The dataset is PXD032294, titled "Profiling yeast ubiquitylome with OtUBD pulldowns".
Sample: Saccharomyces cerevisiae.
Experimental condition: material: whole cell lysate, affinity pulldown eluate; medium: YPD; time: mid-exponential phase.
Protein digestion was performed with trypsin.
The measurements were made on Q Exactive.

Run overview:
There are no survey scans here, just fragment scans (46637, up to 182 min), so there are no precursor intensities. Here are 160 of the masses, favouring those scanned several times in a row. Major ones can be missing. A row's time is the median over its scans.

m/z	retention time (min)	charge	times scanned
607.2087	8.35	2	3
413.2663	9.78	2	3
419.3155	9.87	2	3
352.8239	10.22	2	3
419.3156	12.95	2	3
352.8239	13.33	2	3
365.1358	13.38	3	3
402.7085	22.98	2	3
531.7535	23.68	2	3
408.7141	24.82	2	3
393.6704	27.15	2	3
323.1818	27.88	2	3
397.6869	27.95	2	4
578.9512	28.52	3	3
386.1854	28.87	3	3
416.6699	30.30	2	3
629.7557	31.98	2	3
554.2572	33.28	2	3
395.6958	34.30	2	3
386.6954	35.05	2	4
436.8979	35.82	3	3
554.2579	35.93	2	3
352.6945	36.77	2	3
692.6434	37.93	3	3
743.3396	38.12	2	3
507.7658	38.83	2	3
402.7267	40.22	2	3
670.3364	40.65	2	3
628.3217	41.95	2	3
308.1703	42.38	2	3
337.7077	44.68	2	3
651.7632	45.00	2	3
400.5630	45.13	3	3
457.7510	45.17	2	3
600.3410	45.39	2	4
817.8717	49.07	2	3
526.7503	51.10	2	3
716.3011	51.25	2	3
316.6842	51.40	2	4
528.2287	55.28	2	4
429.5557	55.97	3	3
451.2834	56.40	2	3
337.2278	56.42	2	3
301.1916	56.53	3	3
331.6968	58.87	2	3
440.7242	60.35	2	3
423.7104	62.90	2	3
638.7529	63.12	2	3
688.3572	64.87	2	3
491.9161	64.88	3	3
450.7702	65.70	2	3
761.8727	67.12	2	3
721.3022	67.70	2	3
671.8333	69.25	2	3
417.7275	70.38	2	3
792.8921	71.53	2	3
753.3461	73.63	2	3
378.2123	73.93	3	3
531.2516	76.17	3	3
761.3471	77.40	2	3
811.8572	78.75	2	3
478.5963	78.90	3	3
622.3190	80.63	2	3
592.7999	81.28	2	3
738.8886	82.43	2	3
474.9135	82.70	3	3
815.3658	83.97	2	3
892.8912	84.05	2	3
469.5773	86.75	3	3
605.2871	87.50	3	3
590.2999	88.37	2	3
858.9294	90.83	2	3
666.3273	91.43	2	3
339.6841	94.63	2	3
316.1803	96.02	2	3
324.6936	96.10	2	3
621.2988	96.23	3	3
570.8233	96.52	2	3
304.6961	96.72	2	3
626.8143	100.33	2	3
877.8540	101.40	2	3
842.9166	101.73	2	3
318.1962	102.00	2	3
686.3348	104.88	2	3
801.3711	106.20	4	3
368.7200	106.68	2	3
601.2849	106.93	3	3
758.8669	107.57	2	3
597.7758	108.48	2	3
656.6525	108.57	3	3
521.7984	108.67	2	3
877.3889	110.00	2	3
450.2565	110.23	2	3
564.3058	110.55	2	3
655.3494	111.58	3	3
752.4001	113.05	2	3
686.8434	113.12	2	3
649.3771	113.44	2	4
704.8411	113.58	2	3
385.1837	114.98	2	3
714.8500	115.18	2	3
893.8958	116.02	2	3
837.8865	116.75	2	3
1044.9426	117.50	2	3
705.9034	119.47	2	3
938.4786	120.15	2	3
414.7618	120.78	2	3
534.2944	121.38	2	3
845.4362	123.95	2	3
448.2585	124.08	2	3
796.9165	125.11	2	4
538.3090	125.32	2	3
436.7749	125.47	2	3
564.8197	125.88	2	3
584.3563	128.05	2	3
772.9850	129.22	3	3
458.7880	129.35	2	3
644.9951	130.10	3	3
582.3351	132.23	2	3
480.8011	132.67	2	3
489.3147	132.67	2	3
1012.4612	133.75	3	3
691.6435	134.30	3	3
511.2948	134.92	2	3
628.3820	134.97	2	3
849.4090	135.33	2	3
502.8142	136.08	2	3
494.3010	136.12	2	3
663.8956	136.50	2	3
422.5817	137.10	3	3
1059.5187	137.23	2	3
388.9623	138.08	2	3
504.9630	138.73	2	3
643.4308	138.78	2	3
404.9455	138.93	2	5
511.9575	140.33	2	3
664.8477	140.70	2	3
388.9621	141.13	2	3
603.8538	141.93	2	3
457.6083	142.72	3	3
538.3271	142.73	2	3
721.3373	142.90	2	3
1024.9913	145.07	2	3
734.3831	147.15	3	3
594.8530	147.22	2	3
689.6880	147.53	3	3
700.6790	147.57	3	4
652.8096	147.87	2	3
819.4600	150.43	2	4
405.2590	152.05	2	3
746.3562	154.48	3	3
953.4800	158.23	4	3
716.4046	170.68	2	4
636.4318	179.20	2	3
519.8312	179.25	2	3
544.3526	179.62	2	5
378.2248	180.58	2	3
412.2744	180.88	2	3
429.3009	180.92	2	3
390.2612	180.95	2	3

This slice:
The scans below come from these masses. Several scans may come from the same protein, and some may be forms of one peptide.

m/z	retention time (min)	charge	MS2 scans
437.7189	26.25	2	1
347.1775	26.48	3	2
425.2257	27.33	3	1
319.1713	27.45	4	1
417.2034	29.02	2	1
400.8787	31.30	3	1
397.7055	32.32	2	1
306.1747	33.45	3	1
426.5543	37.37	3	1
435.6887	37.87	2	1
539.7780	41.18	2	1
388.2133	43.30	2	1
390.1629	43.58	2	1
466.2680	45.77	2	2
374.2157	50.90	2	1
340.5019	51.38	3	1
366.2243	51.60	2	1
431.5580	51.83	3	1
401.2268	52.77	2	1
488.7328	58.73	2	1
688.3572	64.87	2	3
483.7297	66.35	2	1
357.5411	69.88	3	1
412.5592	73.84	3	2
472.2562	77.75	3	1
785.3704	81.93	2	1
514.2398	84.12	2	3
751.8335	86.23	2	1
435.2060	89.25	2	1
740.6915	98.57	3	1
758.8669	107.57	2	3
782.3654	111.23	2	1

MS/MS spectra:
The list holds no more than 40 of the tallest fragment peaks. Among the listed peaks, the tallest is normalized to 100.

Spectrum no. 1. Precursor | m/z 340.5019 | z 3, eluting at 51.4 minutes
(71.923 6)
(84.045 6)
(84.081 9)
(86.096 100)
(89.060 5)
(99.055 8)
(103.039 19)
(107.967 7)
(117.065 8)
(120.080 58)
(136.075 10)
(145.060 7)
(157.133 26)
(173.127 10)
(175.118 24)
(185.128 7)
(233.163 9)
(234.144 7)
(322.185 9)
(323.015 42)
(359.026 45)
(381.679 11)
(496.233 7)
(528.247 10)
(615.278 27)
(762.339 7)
Peak annotations: 175.12 is y1; 528.25 is y4; 615.28 is y5; 762.34 is y6; 381.68 is y6^2; 145.06 is b2; 117.07 is a2; 86.10 is L/I immonium; 120.08 is F immonium
Possible sequences:
  GSIFSTHDR, 0.99
Source protein: Vacuolar protein sorting/targeting protein VPS10 (PEP1, P32319)

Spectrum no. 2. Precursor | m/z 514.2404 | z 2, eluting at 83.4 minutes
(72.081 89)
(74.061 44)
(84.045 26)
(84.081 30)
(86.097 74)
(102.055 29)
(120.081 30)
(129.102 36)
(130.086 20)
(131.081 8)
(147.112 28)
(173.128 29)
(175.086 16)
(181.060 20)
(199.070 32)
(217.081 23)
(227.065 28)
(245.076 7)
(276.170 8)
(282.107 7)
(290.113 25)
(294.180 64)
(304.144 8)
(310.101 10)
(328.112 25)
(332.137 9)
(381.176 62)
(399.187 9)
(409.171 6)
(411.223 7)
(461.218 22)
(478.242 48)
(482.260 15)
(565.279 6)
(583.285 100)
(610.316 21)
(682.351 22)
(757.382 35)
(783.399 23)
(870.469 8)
Peak annotations: no ion series assigned
Possible sequences: unknown
Seems to contain ions of: GTLFQATYK [z=2] - 147.11 is y1; 411.22 is y3; 482.26 is y4; 610.32 is y5; 757.38 is y6; 870.47 is y7

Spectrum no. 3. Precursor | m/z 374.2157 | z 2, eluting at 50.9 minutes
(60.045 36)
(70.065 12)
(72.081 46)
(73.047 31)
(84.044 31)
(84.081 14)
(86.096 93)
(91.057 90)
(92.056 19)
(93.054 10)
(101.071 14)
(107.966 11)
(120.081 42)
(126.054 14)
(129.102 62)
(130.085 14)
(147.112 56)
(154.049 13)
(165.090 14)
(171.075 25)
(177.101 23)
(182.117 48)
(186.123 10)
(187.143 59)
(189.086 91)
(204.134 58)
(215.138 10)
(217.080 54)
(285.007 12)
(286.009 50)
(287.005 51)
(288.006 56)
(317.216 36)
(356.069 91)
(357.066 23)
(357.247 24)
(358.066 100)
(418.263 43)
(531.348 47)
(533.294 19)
Peak annotations: 147.11 is y1; 204.13 is y2; 317.22 is y3; 418.26 is y4; 531.35 is y5; 217.08 is b2; 129.10 is y1-H2O; 130.09 is y1-NH3; 186.12 is y2-H2O; 60.05 is a1; 189.09 is a2; 84.04 is E-H2O immonium; 84.08 is K-NH3 immonium; 86.10 is L/I immonium
Possible sequences:
  SEITLGK, 0.98
Source protein: Pyruvate decarboxylase isozyme 1 (PDC1, P06169) (or a close relative)

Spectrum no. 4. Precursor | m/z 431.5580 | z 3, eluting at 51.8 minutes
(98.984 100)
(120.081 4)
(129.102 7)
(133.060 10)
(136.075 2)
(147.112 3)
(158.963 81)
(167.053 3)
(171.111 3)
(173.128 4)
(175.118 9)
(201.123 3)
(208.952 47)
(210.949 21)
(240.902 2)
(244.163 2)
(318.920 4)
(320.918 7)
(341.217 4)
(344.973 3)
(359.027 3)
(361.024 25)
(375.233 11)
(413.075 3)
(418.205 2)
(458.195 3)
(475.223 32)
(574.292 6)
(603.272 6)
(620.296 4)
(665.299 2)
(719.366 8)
Peak annotations: 175.12 is y1; 418.21 is y4; 475.22 is y5; 574.29 is y6; 620.30 is b5; 719.37 is b6; 458.20 is y5-NH3; 603.27 is b5-NH3; 120.08 is F immonium
Possible sequences:
  KFTENVVGGGER, 0.90
Source protein: Serine/arginine (SR)-type shuttling mRNA binding protein HRB1 (HRB1, P38922)

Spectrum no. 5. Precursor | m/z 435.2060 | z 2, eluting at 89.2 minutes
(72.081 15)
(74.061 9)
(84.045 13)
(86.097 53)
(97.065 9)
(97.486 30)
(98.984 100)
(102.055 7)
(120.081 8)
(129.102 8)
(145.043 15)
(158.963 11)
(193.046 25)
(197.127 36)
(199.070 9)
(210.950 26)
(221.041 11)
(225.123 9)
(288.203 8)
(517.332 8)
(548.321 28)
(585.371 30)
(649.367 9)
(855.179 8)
Peak annotations: 288.20 is y2; 548.32 is y4; 649.37 is y5; 221.04 is b2; 585.37 is y5-CH4SO; 193.05 is a2; 74.06 is T immonium; 86.10 is L/I immonium
Possible sequences:
  AC[Methylthio]TIM[Oxidation]LR, 0.98
Source protein: T-complex protein 1 subunit gamma (CCT3, P39077)

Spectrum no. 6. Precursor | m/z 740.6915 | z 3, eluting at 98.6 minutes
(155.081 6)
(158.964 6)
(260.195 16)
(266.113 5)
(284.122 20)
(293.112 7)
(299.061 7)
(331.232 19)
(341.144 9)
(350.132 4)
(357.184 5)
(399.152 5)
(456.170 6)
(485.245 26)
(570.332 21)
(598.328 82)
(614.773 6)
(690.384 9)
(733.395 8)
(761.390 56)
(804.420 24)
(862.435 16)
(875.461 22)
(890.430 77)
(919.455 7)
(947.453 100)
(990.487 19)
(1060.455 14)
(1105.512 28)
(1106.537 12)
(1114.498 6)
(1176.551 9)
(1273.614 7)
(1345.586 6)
Peak annotations: no ion series assigned
Possible sequences: unidentified

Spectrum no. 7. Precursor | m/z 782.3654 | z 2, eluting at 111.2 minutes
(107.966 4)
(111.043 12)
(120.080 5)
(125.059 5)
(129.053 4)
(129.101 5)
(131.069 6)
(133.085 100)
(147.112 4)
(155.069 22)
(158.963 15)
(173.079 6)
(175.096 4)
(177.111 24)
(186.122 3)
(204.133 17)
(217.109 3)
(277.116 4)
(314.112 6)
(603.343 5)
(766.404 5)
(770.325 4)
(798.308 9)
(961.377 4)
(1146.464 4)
Peak annotations: no ion series assigned
Possible sequences: no reliable match

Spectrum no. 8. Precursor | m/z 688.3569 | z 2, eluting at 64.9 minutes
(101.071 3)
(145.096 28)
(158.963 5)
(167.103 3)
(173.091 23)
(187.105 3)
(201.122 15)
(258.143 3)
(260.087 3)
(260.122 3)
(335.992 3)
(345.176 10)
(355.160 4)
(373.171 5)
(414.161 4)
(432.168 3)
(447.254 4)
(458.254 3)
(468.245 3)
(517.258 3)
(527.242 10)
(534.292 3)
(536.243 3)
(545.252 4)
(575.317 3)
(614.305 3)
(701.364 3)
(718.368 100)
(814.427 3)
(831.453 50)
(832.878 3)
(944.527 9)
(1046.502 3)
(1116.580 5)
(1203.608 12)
Peak annotations: 201.12 is b2; 258.14 is b3; 345.18 is b4; 458.25 is b5; 187.11 is y2-NH3
Possible sequences:
  ISGSLTPDSSVAGGK, 0.55
  KLTDEINTAQDK, 0.10
Source protein: HMG2-induced ER-remodeling protein 1 (HER1, Q12276), if the peptide is right

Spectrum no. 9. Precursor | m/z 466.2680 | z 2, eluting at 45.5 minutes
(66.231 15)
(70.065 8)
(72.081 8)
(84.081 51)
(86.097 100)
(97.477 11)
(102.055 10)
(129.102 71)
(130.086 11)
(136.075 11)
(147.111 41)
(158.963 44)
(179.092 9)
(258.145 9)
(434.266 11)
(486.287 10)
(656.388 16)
Peak annotations: 147.11 is y1; 486.29 is y4; 656.39 is b6; 129.10 is y1-H2O; 130.09 is y1-NH3; 258.15 is y2-H2O; 434.27 is precursor-CH4SO^2; 70.07 is P immonium; 84.08 is K-NH3 immonium; 86.10 is L/I immonium; 102.06 is E immonium
Possible sequences:
  KM[Oxidation]GLPIEK, 0.90
Source protein: Threonine synthase (THR4, P16120)

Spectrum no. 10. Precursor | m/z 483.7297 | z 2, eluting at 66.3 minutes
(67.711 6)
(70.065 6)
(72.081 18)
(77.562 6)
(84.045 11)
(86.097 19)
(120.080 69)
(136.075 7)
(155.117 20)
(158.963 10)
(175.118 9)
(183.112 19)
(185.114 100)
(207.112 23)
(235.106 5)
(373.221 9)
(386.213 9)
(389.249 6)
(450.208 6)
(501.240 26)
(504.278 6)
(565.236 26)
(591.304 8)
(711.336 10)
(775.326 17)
Peak annotations: 175.12 is y1; 389.25 is y3; 504.28 is y4; 591.30 is y5; 775.33 is b7-NH3; 84.05 is a1; 86.10 is L/I immonium; 136.08 is Y immonium
Possible sequences:
  [Gln->pyro-Glu]-QYTSDITR, 0.99
Source protein: Uncharacterized peptidase YFR006W (YFR006W, P43590)

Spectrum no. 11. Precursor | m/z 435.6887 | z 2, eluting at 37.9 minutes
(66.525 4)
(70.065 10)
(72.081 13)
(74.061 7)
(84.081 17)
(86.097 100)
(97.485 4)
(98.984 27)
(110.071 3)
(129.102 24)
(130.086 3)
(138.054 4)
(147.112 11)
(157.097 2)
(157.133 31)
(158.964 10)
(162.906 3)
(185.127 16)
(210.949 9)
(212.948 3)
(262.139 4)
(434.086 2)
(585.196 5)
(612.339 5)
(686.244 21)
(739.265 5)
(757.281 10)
Peak annotations: 147.11 is y1; 262.14 is y2; 585.20 is y5; 686.24 is y6; 757.28 is y7; 185.13 is b2; 129.10 is y1-H2O; 130.09 is y1-NH3; 739.27 is y7-H2O; 157.13 is a2; 74.06 is T immonium; 84.08 is K-NH3 immonium; 86.10 is L/I immonium
Possible sequences:
  LATC[Methylthio]SSDK, 0.99
Source protein: Protein transport protein SEC13 (SEC13, Q04491)

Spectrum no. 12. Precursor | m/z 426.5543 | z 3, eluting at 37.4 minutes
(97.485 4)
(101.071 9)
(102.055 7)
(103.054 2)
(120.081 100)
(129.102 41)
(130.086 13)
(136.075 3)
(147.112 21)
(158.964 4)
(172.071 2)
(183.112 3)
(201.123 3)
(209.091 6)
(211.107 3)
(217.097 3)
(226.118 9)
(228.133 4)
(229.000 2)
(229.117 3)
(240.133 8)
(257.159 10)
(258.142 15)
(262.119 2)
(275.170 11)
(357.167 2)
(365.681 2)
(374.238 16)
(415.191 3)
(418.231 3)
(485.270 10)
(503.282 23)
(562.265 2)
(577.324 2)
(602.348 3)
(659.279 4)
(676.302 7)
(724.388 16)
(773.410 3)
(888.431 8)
Peak annotations: 147.11 is y1; 275.17 is y2; 374.24 is y3; 503.28 is y4; 602.35 is y5; 773.41 is y7; 888.43 is y8; 262.12 is b2; 562.27 is b5; 676.30 is b6; 129.10 is y1-H2O; 130.09 is y1-NH3; 257.16 is y2-H2O; 258.14 is y2-NH3; 485.27 is y4-H2O; 659.28 is b6-NH3; 172.07 is internal GN; 201.12 is internal VE-CO; 211.11 is internal VE-H2O; 228.13 is internal VQ; 229.12 is internal VE; 415.19 is internal NKDG; 101.07 is Q immonium; 102.06 is E immonium; 120.08 is F immonium
Possible sequences:
  FNKDGNVEVQK, 0.99
Source protein: Glutathione reductase (GLR1, P41921)

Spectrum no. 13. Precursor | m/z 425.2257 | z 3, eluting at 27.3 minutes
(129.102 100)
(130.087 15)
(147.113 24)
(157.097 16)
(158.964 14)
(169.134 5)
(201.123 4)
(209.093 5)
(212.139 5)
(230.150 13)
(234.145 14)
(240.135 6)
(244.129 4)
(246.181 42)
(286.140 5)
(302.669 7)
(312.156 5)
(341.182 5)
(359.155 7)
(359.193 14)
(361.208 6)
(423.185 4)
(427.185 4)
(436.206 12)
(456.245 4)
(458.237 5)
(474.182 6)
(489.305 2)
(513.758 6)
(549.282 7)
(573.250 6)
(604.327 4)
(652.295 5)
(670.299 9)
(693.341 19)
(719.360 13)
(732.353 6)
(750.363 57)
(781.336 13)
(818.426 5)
Peak annotations: 147.11 is y1; 246.18 is y2; 361.21 is y3; 489.31 is y4; 604.33 is y5; 302.67 is y5^2; 719.36 is y6; 818.43 is y7; 230.15 is b2; 359.19 is b3; 456.25 is b4; 129.10 is y1-H2O; 130.09 is y1-NH3; 513.76 is y9-H2O^2; 212.14 is b2-H2O; 341.18 is b3-H2O; 312.16 is internal PVD; 359.16 is internal DDK; 427.19 is internal PVDD; 474.18 is internal DDKD
Possible sequences:
  TKEPVDDKDVK, 0.99
Source protein: Fatty acid synthase subunit alpha (FAS2, P19097)

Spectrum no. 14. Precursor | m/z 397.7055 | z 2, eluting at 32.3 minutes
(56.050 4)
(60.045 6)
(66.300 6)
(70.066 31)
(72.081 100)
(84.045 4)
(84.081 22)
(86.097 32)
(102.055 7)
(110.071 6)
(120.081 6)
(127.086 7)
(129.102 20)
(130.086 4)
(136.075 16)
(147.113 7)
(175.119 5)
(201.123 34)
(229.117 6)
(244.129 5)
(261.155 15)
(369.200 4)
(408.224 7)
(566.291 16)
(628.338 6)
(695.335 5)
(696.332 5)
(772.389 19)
Peak annotations: 147.11 is y1; 261.16 is y2; 408.22 is y3; 566.29 is y5; 695.34 is y6; 229.12 is b2; 129.10 is y1-H2O; 130.09 is y1-NH3; 244.13 is y2-NH3; 201.12 is a2; 72.08 is V immonium; 84.05 is E-H2O immonium; 84.08 is K-NH3 immonium; 102.06 is E immonium; 120.08 is F immonium
Possible sequences:
  VEGTFNK, 0.98
Source protein: RNA polymerase II-associated protein 1 (PAF1, P38351)

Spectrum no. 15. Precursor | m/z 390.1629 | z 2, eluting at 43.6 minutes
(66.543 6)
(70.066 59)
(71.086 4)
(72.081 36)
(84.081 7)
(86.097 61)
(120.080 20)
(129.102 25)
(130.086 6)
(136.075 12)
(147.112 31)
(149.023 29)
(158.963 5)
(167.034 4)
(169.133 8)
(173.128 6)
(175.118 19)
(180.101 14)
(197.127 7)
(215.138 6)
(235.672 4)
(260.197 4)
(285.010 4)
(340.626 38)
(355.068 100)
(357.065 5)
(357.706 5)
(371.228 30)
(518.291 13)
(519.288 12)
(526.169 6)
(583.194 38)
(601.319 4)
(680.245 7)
Peak annotations: 175.12 is y1; 526.17 is y4; 583.19 is y5; 680.25 is y6; 340.63 is y6^2; 197.13 is b2; 169.13 is a2; 70.07 is P immonium; 72.08 is V immonium
Possible sequences:
  VPGC[Methylthio]SDR, 0.95
Source protein: Heterogeneous nuclear rnp K-like protein 2 (HEK2, P38199)

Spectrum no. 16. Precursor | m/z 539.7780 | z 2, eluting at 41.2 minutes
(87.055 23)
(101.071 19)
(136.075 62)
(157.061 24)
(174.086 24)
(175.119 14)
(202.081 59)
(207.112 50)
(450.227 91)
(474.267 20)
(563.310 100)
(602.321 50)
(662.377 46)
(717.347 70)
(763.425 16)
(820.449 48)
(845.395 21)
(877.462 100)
Peak annotations: 175.12 is y1; 450.23 is y4; 563.31 is y5; 662.38 is y6; 763.43 is y7; 820.45 is y8; 877.46 is y9; 202.08 is b2; 87.06 is a1; 174.09 is a2
Possible sequences:
  NSGGTVLSSTR, 0.99
Source protein: Congo red hypersensitive protein 2 (UTR2, P32623)

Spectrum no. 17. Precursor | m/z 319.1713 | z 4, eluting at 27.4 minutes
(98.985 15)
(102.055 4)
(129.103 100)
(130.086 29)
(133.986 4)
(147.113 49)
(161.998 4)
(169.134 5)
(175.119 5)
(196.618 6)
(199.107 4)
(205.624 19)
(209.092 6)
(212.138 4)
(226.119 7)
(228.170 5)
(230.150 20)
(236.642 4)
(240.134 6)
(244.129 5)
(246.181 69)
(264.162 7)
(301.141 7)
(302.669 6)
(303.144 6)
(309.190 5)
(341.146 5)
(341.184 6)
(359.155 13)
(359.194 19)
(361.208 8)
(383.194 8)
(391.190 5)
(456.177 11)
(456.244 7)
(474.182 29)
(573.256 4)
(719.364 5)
The same neutral mass as scan 13, in a different charge state and at about the same time. The peaks in common include that scan's b2, b3, b4, y1, y2, y3, y5^2 and y6.
Peak annotations: 147.11 is y1; 246.18 is y2; 361.21 is y3; 302.67 is y5^2; 719.36 is y6; 230.15 is b2; 359.19 is b3; 456.24 is b4; 129.10 is y1-H2O; 130.09 is y1-NH3; 228.17 is y2-H2O; 236.64 is y4-NH3^2; 212.14 is b2-H2O; 341.18 is b3-H2O; 244.13 is internal DK; 359.16 is internal DDK; 474.18 is internal DDKD; 102.06 is E immonium
Possible sequences:
  TKEPVDDKDVK, 0.99
Source protein: Fatty acid synthase subunit alpha (FAS2, P19097)

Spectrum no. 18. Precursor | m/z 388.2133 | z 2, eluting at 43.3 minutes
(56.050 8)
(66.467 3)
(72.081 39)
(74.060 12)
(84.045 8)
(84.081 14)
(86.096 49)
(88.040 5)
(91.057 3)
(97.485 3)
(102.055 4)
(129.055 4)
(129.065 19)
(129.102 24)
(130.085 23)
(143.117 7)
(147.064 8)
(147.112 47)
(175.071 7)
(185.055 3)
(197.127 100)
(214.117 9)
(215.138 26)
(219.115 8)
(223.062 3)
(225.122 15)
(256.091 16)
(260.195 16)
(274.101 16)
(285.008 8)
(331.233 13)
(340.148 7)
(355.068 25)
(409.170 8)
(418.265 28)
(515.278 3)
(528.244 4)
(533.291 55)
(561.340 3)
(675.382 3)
Peak annotations: 147.11 is y1; 260.20 is y2; 331.23 is y3; 418.27 is y4; 533.29 is y5; 129.10 is y1-H2O; 130.09 is y1-NH3; 515.28 is y5-H2O; 225.12 is b2-H2O; 340.15 is b3-H2O; 102.06 is a1; 215.14 is a2; 256.09 is internal DSA-H2O; 274.10 is internal DSA; 84.05 is E-H2O immonium; 84.08 is K-NH3 immonium; 86.10 is L/I immonium; 88.04 is D immonium
Possible sequences:
  EIDSAIK, 0.95
Source protein: SRP-independent targeting protein 3 (PHO88, P38264)

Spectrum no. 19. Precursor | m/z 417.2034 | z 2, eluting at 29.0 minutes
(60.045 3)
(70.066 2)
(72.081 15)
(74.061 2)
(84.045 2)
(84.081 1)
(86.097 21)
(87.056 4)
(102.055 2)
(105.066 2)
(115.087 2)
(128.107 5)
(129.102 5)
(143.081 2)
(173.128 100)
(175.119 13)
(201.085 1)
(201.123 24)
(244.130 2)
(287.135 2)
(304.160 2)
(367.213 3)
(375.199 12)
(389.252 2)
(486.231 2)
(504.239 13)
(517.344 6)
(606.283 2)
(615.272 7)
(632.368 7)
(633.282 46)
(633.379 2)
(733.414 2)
Peak annotations: 175.12 is y1; 304.16 is y2; 375.20 is y3; 504.24 is y4; 633.28 is y5; 201.12 is b2; 287.14 is y2-NH3; 486.23 is y4-H2O; 615.27 is y5-H2O; 60.05 is a1; 173.13 is a2; 201.09 is internal EA; 84.05 is E-H2O immonium; 86.10 is L/I immonium; 102.06 is E immonium
Possible sequences:
  SIEEAER, 0.99
Source protein: SRP-independent targeting protein 3 (PHO88, P38264)

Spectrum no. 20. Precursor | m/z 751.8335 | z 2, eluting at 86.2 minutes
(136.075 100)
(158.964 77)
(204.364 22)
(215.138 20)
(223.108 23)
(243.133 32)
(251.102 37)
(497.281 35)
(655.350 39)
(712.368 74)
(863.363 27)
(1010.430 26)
Peak annotations: 497.28 is y4; 655.35 is y6; 712.37 is y7; 251.10 is b2; 223.11 is a2; 215.14 is internal IE-CO; 243.13 is internal IE; 136.08 is Y immonium
Possible sequences:
  YSIEFC[Methylthio]GGTHVNK as its M+2 isotope, 0.60
Source protein: Alanine--tRNA ligase, mitochondrial (ALA1, P40825), if the peptide is right

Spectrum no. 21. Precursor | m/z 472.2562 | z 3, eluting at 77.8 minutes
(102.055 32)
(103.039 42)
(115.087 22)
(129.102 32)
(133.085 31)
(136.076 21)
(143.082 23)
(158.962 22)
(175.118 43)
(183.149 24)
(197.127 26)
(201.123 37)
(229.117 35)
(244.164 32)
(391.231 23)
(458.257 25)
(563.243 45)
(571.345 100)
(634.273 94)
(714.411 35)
Peak annotations: 175.12 is y1; 563.24 is y5; 634.27 is y6; 458.26 is b4; 571.35 is b5; 201.12 is internal DI-CO; 229.12 is internal DI; 102.06 is E immonium
Possible sequences:
  KTDIIPIASGEDR, 0.90
Source protein: Ribosomal RNA-processing protein 15 (RRP15, Q06511)

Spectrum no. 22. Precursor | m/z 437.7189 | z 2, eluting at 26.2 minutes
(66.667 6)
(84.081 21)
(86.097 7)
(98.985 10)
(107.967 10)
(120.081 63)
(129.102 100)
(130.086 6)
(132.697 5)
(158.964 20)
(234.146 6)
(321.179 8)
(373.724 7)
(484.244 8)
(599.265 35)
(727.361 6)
Peak annotations: 234.15 is y2; 321.18 is y3; 484.24 is y4; 599.27 is y5; 727.36 is y6; 129.10 is y1-H2O; 130.09 is y1-NH3; 84.08 is K-NH3 immonium; 120.08 is F immonium
Possible sequences:
  FKDYSSK, 0.99
Source protein: Congo red hypersensitive protein 2 (UTR2, P32623)

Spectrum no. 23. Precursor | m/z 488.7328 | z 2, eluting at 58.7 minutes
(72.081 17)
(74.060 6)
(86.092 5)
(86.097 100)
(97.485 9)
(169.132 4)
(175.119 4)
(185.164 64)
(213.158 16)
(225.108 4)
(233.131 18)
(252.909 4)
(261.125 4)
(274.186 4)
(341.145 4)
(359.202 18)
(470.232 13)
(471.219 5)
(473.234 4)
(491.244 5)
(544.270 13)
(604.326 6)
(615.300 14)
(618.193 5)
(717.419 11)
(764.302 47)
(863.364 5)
Peak annotations: 544.27 is y5; 615.30 is y6; 764.30 is y7; 863.36 is y8; 213.16 is b2; 185.16 is a2; 341.15 is internal PNE; 72.08 is V immonium; 86.10 is L/I immonium
Possible sequences:
  IVC[Methylthio]AGPNEK, 0.99
Source protein: Glutathione reductase (GLR1, P41921)

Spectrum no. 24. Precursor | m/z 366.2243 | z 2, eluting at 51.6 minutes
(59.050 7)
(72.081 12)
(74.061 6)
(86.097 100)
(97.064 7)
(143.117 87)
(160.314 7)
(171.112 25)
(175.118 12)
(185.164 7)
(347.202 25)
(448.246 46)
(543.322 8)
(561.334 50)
Peak annotations: 175.12 is y1; 347.20 is y3; 448.25 is y4; 561.33 is y5; 171.11 is b2; 543.32 is y5-H2O; 143.12 is a2; 74.06 is T immonium; 86.10 is L/I immonium
Possible sequences:
  GILTTAR, 0.98
Source protein: Fatty acid synthase subunit alpha (FAS2, P19097)

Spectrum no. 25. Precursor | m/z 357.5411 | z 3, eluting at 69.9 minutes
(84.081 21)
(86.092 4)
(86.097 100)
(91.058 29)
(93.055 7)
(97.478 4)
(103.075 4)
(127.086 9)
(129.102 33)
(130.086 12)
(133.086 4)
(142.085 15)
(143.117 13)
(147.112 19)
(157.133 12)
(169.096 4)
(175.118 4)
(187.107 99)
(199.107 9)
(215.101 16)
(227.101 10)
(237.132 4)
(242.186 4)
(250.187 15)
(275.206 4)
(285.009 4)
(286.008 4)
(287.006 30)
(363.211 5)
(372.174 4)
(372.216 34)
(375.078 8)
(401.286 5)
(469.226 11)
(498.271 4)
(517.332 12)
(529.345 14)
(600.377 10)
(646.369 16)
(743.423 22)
Peak annotations: 147.11 is y1; 275.21 is y2; 517.33 is y4; 646.37 is y5; 743.42 is y6; 372.22 is y6^2; 215.10 is b2; 129.10 is y1-H2O; 130.09 is y1-NH3; 363.21 is y6-H2O^2; 187.11 is a2; 199.11 is internal PE-CO; 227.10 is internal PE; 242.19 is internal LK; 372.17 is internal EEL; 469.23 is internal LPEE; 84.08 is K-NH3 immonium; 86.10 is L/I immonium
Possible sequences:
  DVLPEELKK, 0.99
Source protein: Threonine synthase (THR4, P16120)

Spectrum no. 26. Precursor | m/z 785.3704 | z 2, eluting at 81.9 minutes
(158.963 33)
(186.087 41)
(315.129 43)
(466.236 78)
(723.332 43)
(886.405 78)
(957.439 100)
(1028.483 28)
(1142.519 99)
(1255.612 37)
Peak annotations: 466.24 is y4; 723.33 is y7; 886.41 is y8; 957.44 is y9; 1028.48 is y10; 1142.52 is y11; 1255.61 is y12; 186.09 is b2; 315.13 is b3
Possible sequences:
  ANELNAAYAADGYAR, 0.99
Source protein: Pyruvate decarboxylase isozyme 1 (PDC1, P06169) (or a close relative)

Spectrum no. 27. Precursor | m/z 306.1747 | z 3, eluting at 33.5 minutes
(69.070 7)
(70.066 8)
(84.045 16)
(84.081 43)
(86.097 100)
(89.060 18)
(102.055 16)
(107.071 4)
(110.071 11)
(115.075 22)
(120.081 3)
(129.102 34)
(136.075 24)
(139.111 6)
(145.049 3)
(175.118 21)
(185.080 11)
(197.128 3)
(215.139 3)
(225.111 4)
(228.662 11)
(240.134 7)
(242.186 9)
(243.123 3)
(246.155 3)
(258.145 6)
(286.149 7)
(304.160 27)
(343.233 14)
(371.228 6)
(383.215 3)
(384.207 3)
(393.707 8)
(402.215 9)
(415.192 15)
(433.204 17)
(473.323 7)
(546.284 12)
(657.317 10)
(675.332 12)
Peak annotations: 175.12 is y1; 304.16 is y2; 433.20 is y3; 546.28 is y4; 675.33 is y5; 402.22 is y6^2; 242.19 is b2; 371.23 is b3; 286.15 is y2-H2O; 415.19 is y3-H2O; 657.32 is y5-H2O; 343.23 is a3; 240.13 is internal KE-H2O; 258.15 is internal KE; 84.05 is E-H2O immonium; 84.08 is K-NH3 immonium; 86.10 is L/I immonium; 102.06 is E immonium
Possible sequences:
  LKEIEER, 0.99
Source protein: Heat shock protein 104 (HSP104, P31539)

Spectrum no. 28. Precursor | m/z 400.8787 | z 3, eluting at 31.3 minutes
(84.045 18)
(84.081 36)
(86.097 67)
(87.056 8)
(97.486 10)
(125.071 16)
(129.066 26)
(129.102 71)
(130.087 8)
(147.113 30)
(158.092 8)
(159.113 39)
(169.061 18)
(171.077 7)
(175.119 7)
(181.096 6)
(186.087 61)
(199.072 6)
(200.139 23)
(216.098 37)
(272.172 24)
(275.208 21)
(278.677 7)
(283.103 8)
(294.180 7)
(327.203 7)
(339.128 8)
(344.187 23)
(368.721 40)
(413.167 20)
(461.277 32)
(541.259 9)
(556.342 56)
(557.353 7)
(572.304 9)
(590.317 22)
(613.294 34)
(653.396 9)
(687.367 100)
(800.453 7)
Peak annotations: 147.11 is y1; 275.21 is y2; 461.28 is y4; 590.32 is y5; 687.37 is y6; 344.19 is y6^2; 800.45 is y7; 216.10 is b2; 129.10 is y1-H2O; 130.09 is y1-NH3; 572.30 is y5-H2O; 199.07 is b2-NH3; 413.17 is internal PEGE; 541.26 is internal PEGEK; 84.05 is E-H2O immonium; 84.08 is K-NH3 immonium; 86.10 is L/I immonium; 87.06 is N immonium
Possible sequences:
  TNANLPEGEKK, 0.99
Source protein: Threonine synthase (THR4, P16120)

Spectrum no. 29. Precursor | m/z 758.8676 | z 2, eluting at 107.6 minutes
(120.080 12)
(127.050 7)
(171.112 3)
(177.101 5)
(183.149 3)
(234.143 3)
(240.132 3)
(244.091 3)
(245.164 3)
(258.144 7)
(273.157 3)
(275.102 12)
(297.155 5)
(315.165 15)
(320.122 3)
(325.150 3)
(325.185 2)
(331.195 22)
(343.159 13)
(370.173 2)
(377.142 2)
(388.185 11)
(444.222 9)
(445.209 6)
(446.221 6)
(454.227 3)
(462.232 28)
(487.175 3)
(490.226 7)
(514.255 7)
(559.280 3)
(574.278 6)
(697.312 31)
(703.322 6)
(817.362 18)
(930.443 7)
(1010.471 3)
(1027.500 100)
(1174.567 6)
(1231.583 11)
Peak annotations: no ion series assigned
Possible sequences: no reliable match

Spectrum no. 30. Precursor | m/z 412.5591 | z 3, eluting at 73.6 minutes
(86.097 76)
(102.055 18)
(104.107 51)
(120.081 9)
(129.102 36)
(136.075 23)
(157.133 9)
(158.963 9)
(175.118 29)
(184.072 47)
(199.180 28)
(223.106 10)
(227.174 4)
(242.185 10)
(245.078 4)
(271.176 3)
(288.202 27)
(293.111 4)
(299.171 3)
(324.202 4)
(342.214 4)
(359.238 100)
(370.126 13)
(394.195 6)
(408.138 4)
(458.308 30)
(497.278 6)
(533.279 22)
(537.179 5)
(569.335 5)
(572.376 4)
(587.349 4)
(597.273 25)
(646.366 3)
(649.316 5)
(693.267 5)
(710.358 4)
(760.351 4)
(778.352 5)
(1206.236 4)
Peak annotations: no ion series assigned
Possible sequences: unidentified

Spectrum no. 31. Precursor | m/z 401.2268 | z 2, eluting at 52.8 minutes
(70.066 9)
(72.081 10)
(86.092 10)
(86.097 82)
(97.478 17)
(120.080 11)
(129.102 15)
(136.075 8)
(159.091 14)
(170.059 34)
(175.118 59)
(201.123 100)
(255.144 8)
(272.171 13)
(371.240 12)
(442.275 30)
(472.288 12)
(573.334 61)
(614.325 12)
Peak annotations: 175.12 is y1; 272.17 is y2; 371.24 is y3; 472.29 is y4; 573.33 is y5; 255.14 is y2-NH3; 201.12 is a2; 70.07 is P immonium; 72.08 is V immonium; 86.10 is L/I immonium
Possible sequences:
  DITTVPR, 0.99
Source protein: Vacuolar protein sorting/targeting protein VPS10 (PEP1, P32319)

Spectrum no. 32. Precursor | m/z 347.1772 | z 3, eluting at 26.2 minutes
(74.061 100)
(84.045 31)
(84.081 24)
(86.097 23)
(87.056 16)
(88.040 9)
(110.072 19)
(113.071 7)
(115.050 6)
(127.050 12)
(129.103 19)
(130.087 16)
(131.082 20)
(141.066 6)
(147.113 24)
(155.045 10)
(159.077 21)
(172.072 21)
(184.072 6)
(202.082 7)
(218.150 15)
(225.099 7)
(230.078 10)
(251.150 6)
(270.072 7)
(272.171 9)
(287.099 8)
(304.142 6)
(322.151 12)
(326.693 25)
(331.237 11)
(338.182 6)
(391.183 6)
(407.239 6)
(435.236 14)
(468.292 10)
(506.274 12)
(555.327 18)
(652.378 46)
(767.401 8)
Peak annotations: 147.11 is y1; 74.06 is y1^2; 218.15 is y2; 331.24 is y3; 468.29 is y4; 555.33 is y5; 652.38 is y6; 326.69 is y6^2; 767.40 is y7; 159.08 is b2; 129.10 is y1-H2O; 130.09 is y1-NH3; 141.07 is b2-H2O; 131.08 is a2; 172.07 is internal GN; 202.08 is internal ND-CO; 225.10 is internal SH; 230.08 is internal ND; 251.15 is internal HI; 287.10 is internal GND; 304.14 is internal PSH-H2O; 322.15 is internal PSH; 338.18 is internal SHI; 435.24 is internal PSHI; 506.27 is internal PSHIA; 84.08 is K-NH3 immonium; 86.10 is L/I immonium; 87.06 is N immonium; 88.04 is D immonium; 110.07 is H immonium
Possible sequences:
  TGNDPSHIAK, 0.99
Source protein: Glucose-6-phosphate isomerase (PGI1, P12709)

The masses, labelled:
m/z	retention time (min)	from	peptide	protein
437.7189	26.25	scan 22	FKDYSSK	UTR2
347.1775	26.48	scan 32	TGNDPSHIAK	PGI1
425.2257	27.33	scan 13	TKEPVDDKDVK	FAS2
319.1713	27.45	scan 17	TKEPVDDKDVK	FAS2
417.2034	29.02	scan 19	SIEEAER	PHO88
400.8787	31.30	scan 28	TNANLPEGEKK	THR4
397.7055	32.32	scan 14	VEGTFNK	PAF1
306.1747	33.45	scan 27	LKEIEER	HSP104
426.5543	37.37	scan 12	FNKDGNVEVQK	GLR1
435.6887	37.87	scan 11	LATC[Methylthio]SSDK	SEC13
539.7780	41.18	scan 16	NSGGTVLSSTR	UTR2
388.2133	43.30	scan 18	EIDSAIK	PHO88
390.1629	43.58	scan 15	VPGC[Methylthio]SDR	HEK2
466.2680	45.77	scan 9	KM[Oxidation]GLPIEK	THR4
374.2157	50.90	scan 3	SEITLGK	PDC1 (or a close relative)
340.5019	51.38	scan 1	GSIFSTHDR	PEP1
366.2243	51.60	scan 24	GILTTAR	FAS2
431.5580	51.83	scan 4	KFTENVVGGGER	HRB1
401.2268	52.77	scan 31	DITTVPR	PEP1
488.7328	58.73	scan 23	IVC[Methylthio]AGPNEK	GLR1
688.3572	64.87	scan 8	ISGSLTPDSSVAGGK (uncertain)	HER1, if the peptide is right
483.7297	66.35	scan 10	[Gln->pyro-Glu]-QYTSDITR	YFR006W
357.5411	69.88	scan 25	DVLPEELKK	THR4
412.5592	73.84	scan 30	no label	-
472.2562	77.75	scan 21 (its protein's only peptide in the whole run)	KTDIIPIASGEDR	RRP15 (rests on one peptide)
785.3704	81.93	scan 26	ANELNAAYAADGYAR	PDC1 (or a close relative)
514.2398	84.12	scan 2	no label	-
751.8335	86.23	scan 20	YSIEFC[Methylthio]GGTHVNK as its M+2 isotope (uncertain)	ALA1, if the peptide is right
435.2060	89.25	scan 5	AC[Methylthio]TIM[Oxidation]LR	CCT3
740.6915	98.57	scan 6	no label	-
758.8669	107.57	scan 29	no label	-
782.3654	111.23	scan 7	no label	-

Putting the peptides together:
- Scans 1 and 31: 2 peptides of Vacuolar protein sorting/targeting protein VPS10 (PEP1, P32319). These scans cover residues 803-811 and 1207-1213 of its 1579 residues.
- Scans 3 and 26: 2 peptides of Pyruvate decarboxylase isozyme 1 (PDC1, P06169). These scans cover residues 2-8 and 49-63 of its 563 residues. Each could also come from a close relative.
- Scans 9, 25 and 28: 3 peptides of Threonine synthase (THR4, P16120). These scans cover residues 142-152, 290-297 and 474-482 of its 514 residues.
- Scans 12 and 23: 2 peptides of Glutathione reductase (GLR1, P41921). These scans cover residues 141-151 and 426-434 of its 483 residues.
- Scans 13, 17 and 24: 2 peptides of Fatty acid synthase subunit alpha (FAS2, P19097). These scans cover residues 1080-1090 and 1424-1430 of its 1887 residues.
- Scans 16 and 22: 2 peptides of Congo red hypersensitive protein 2 (UTR2, P32623). These scans cover residues 80-86 and 124-134 of its 467 residues.
- Scans 18 and 19: 2 peptides of SRP-independent targeting protein 3 (PHO88, P38264). These scans cover residues 91-97 and 173-179 of its 188 residues.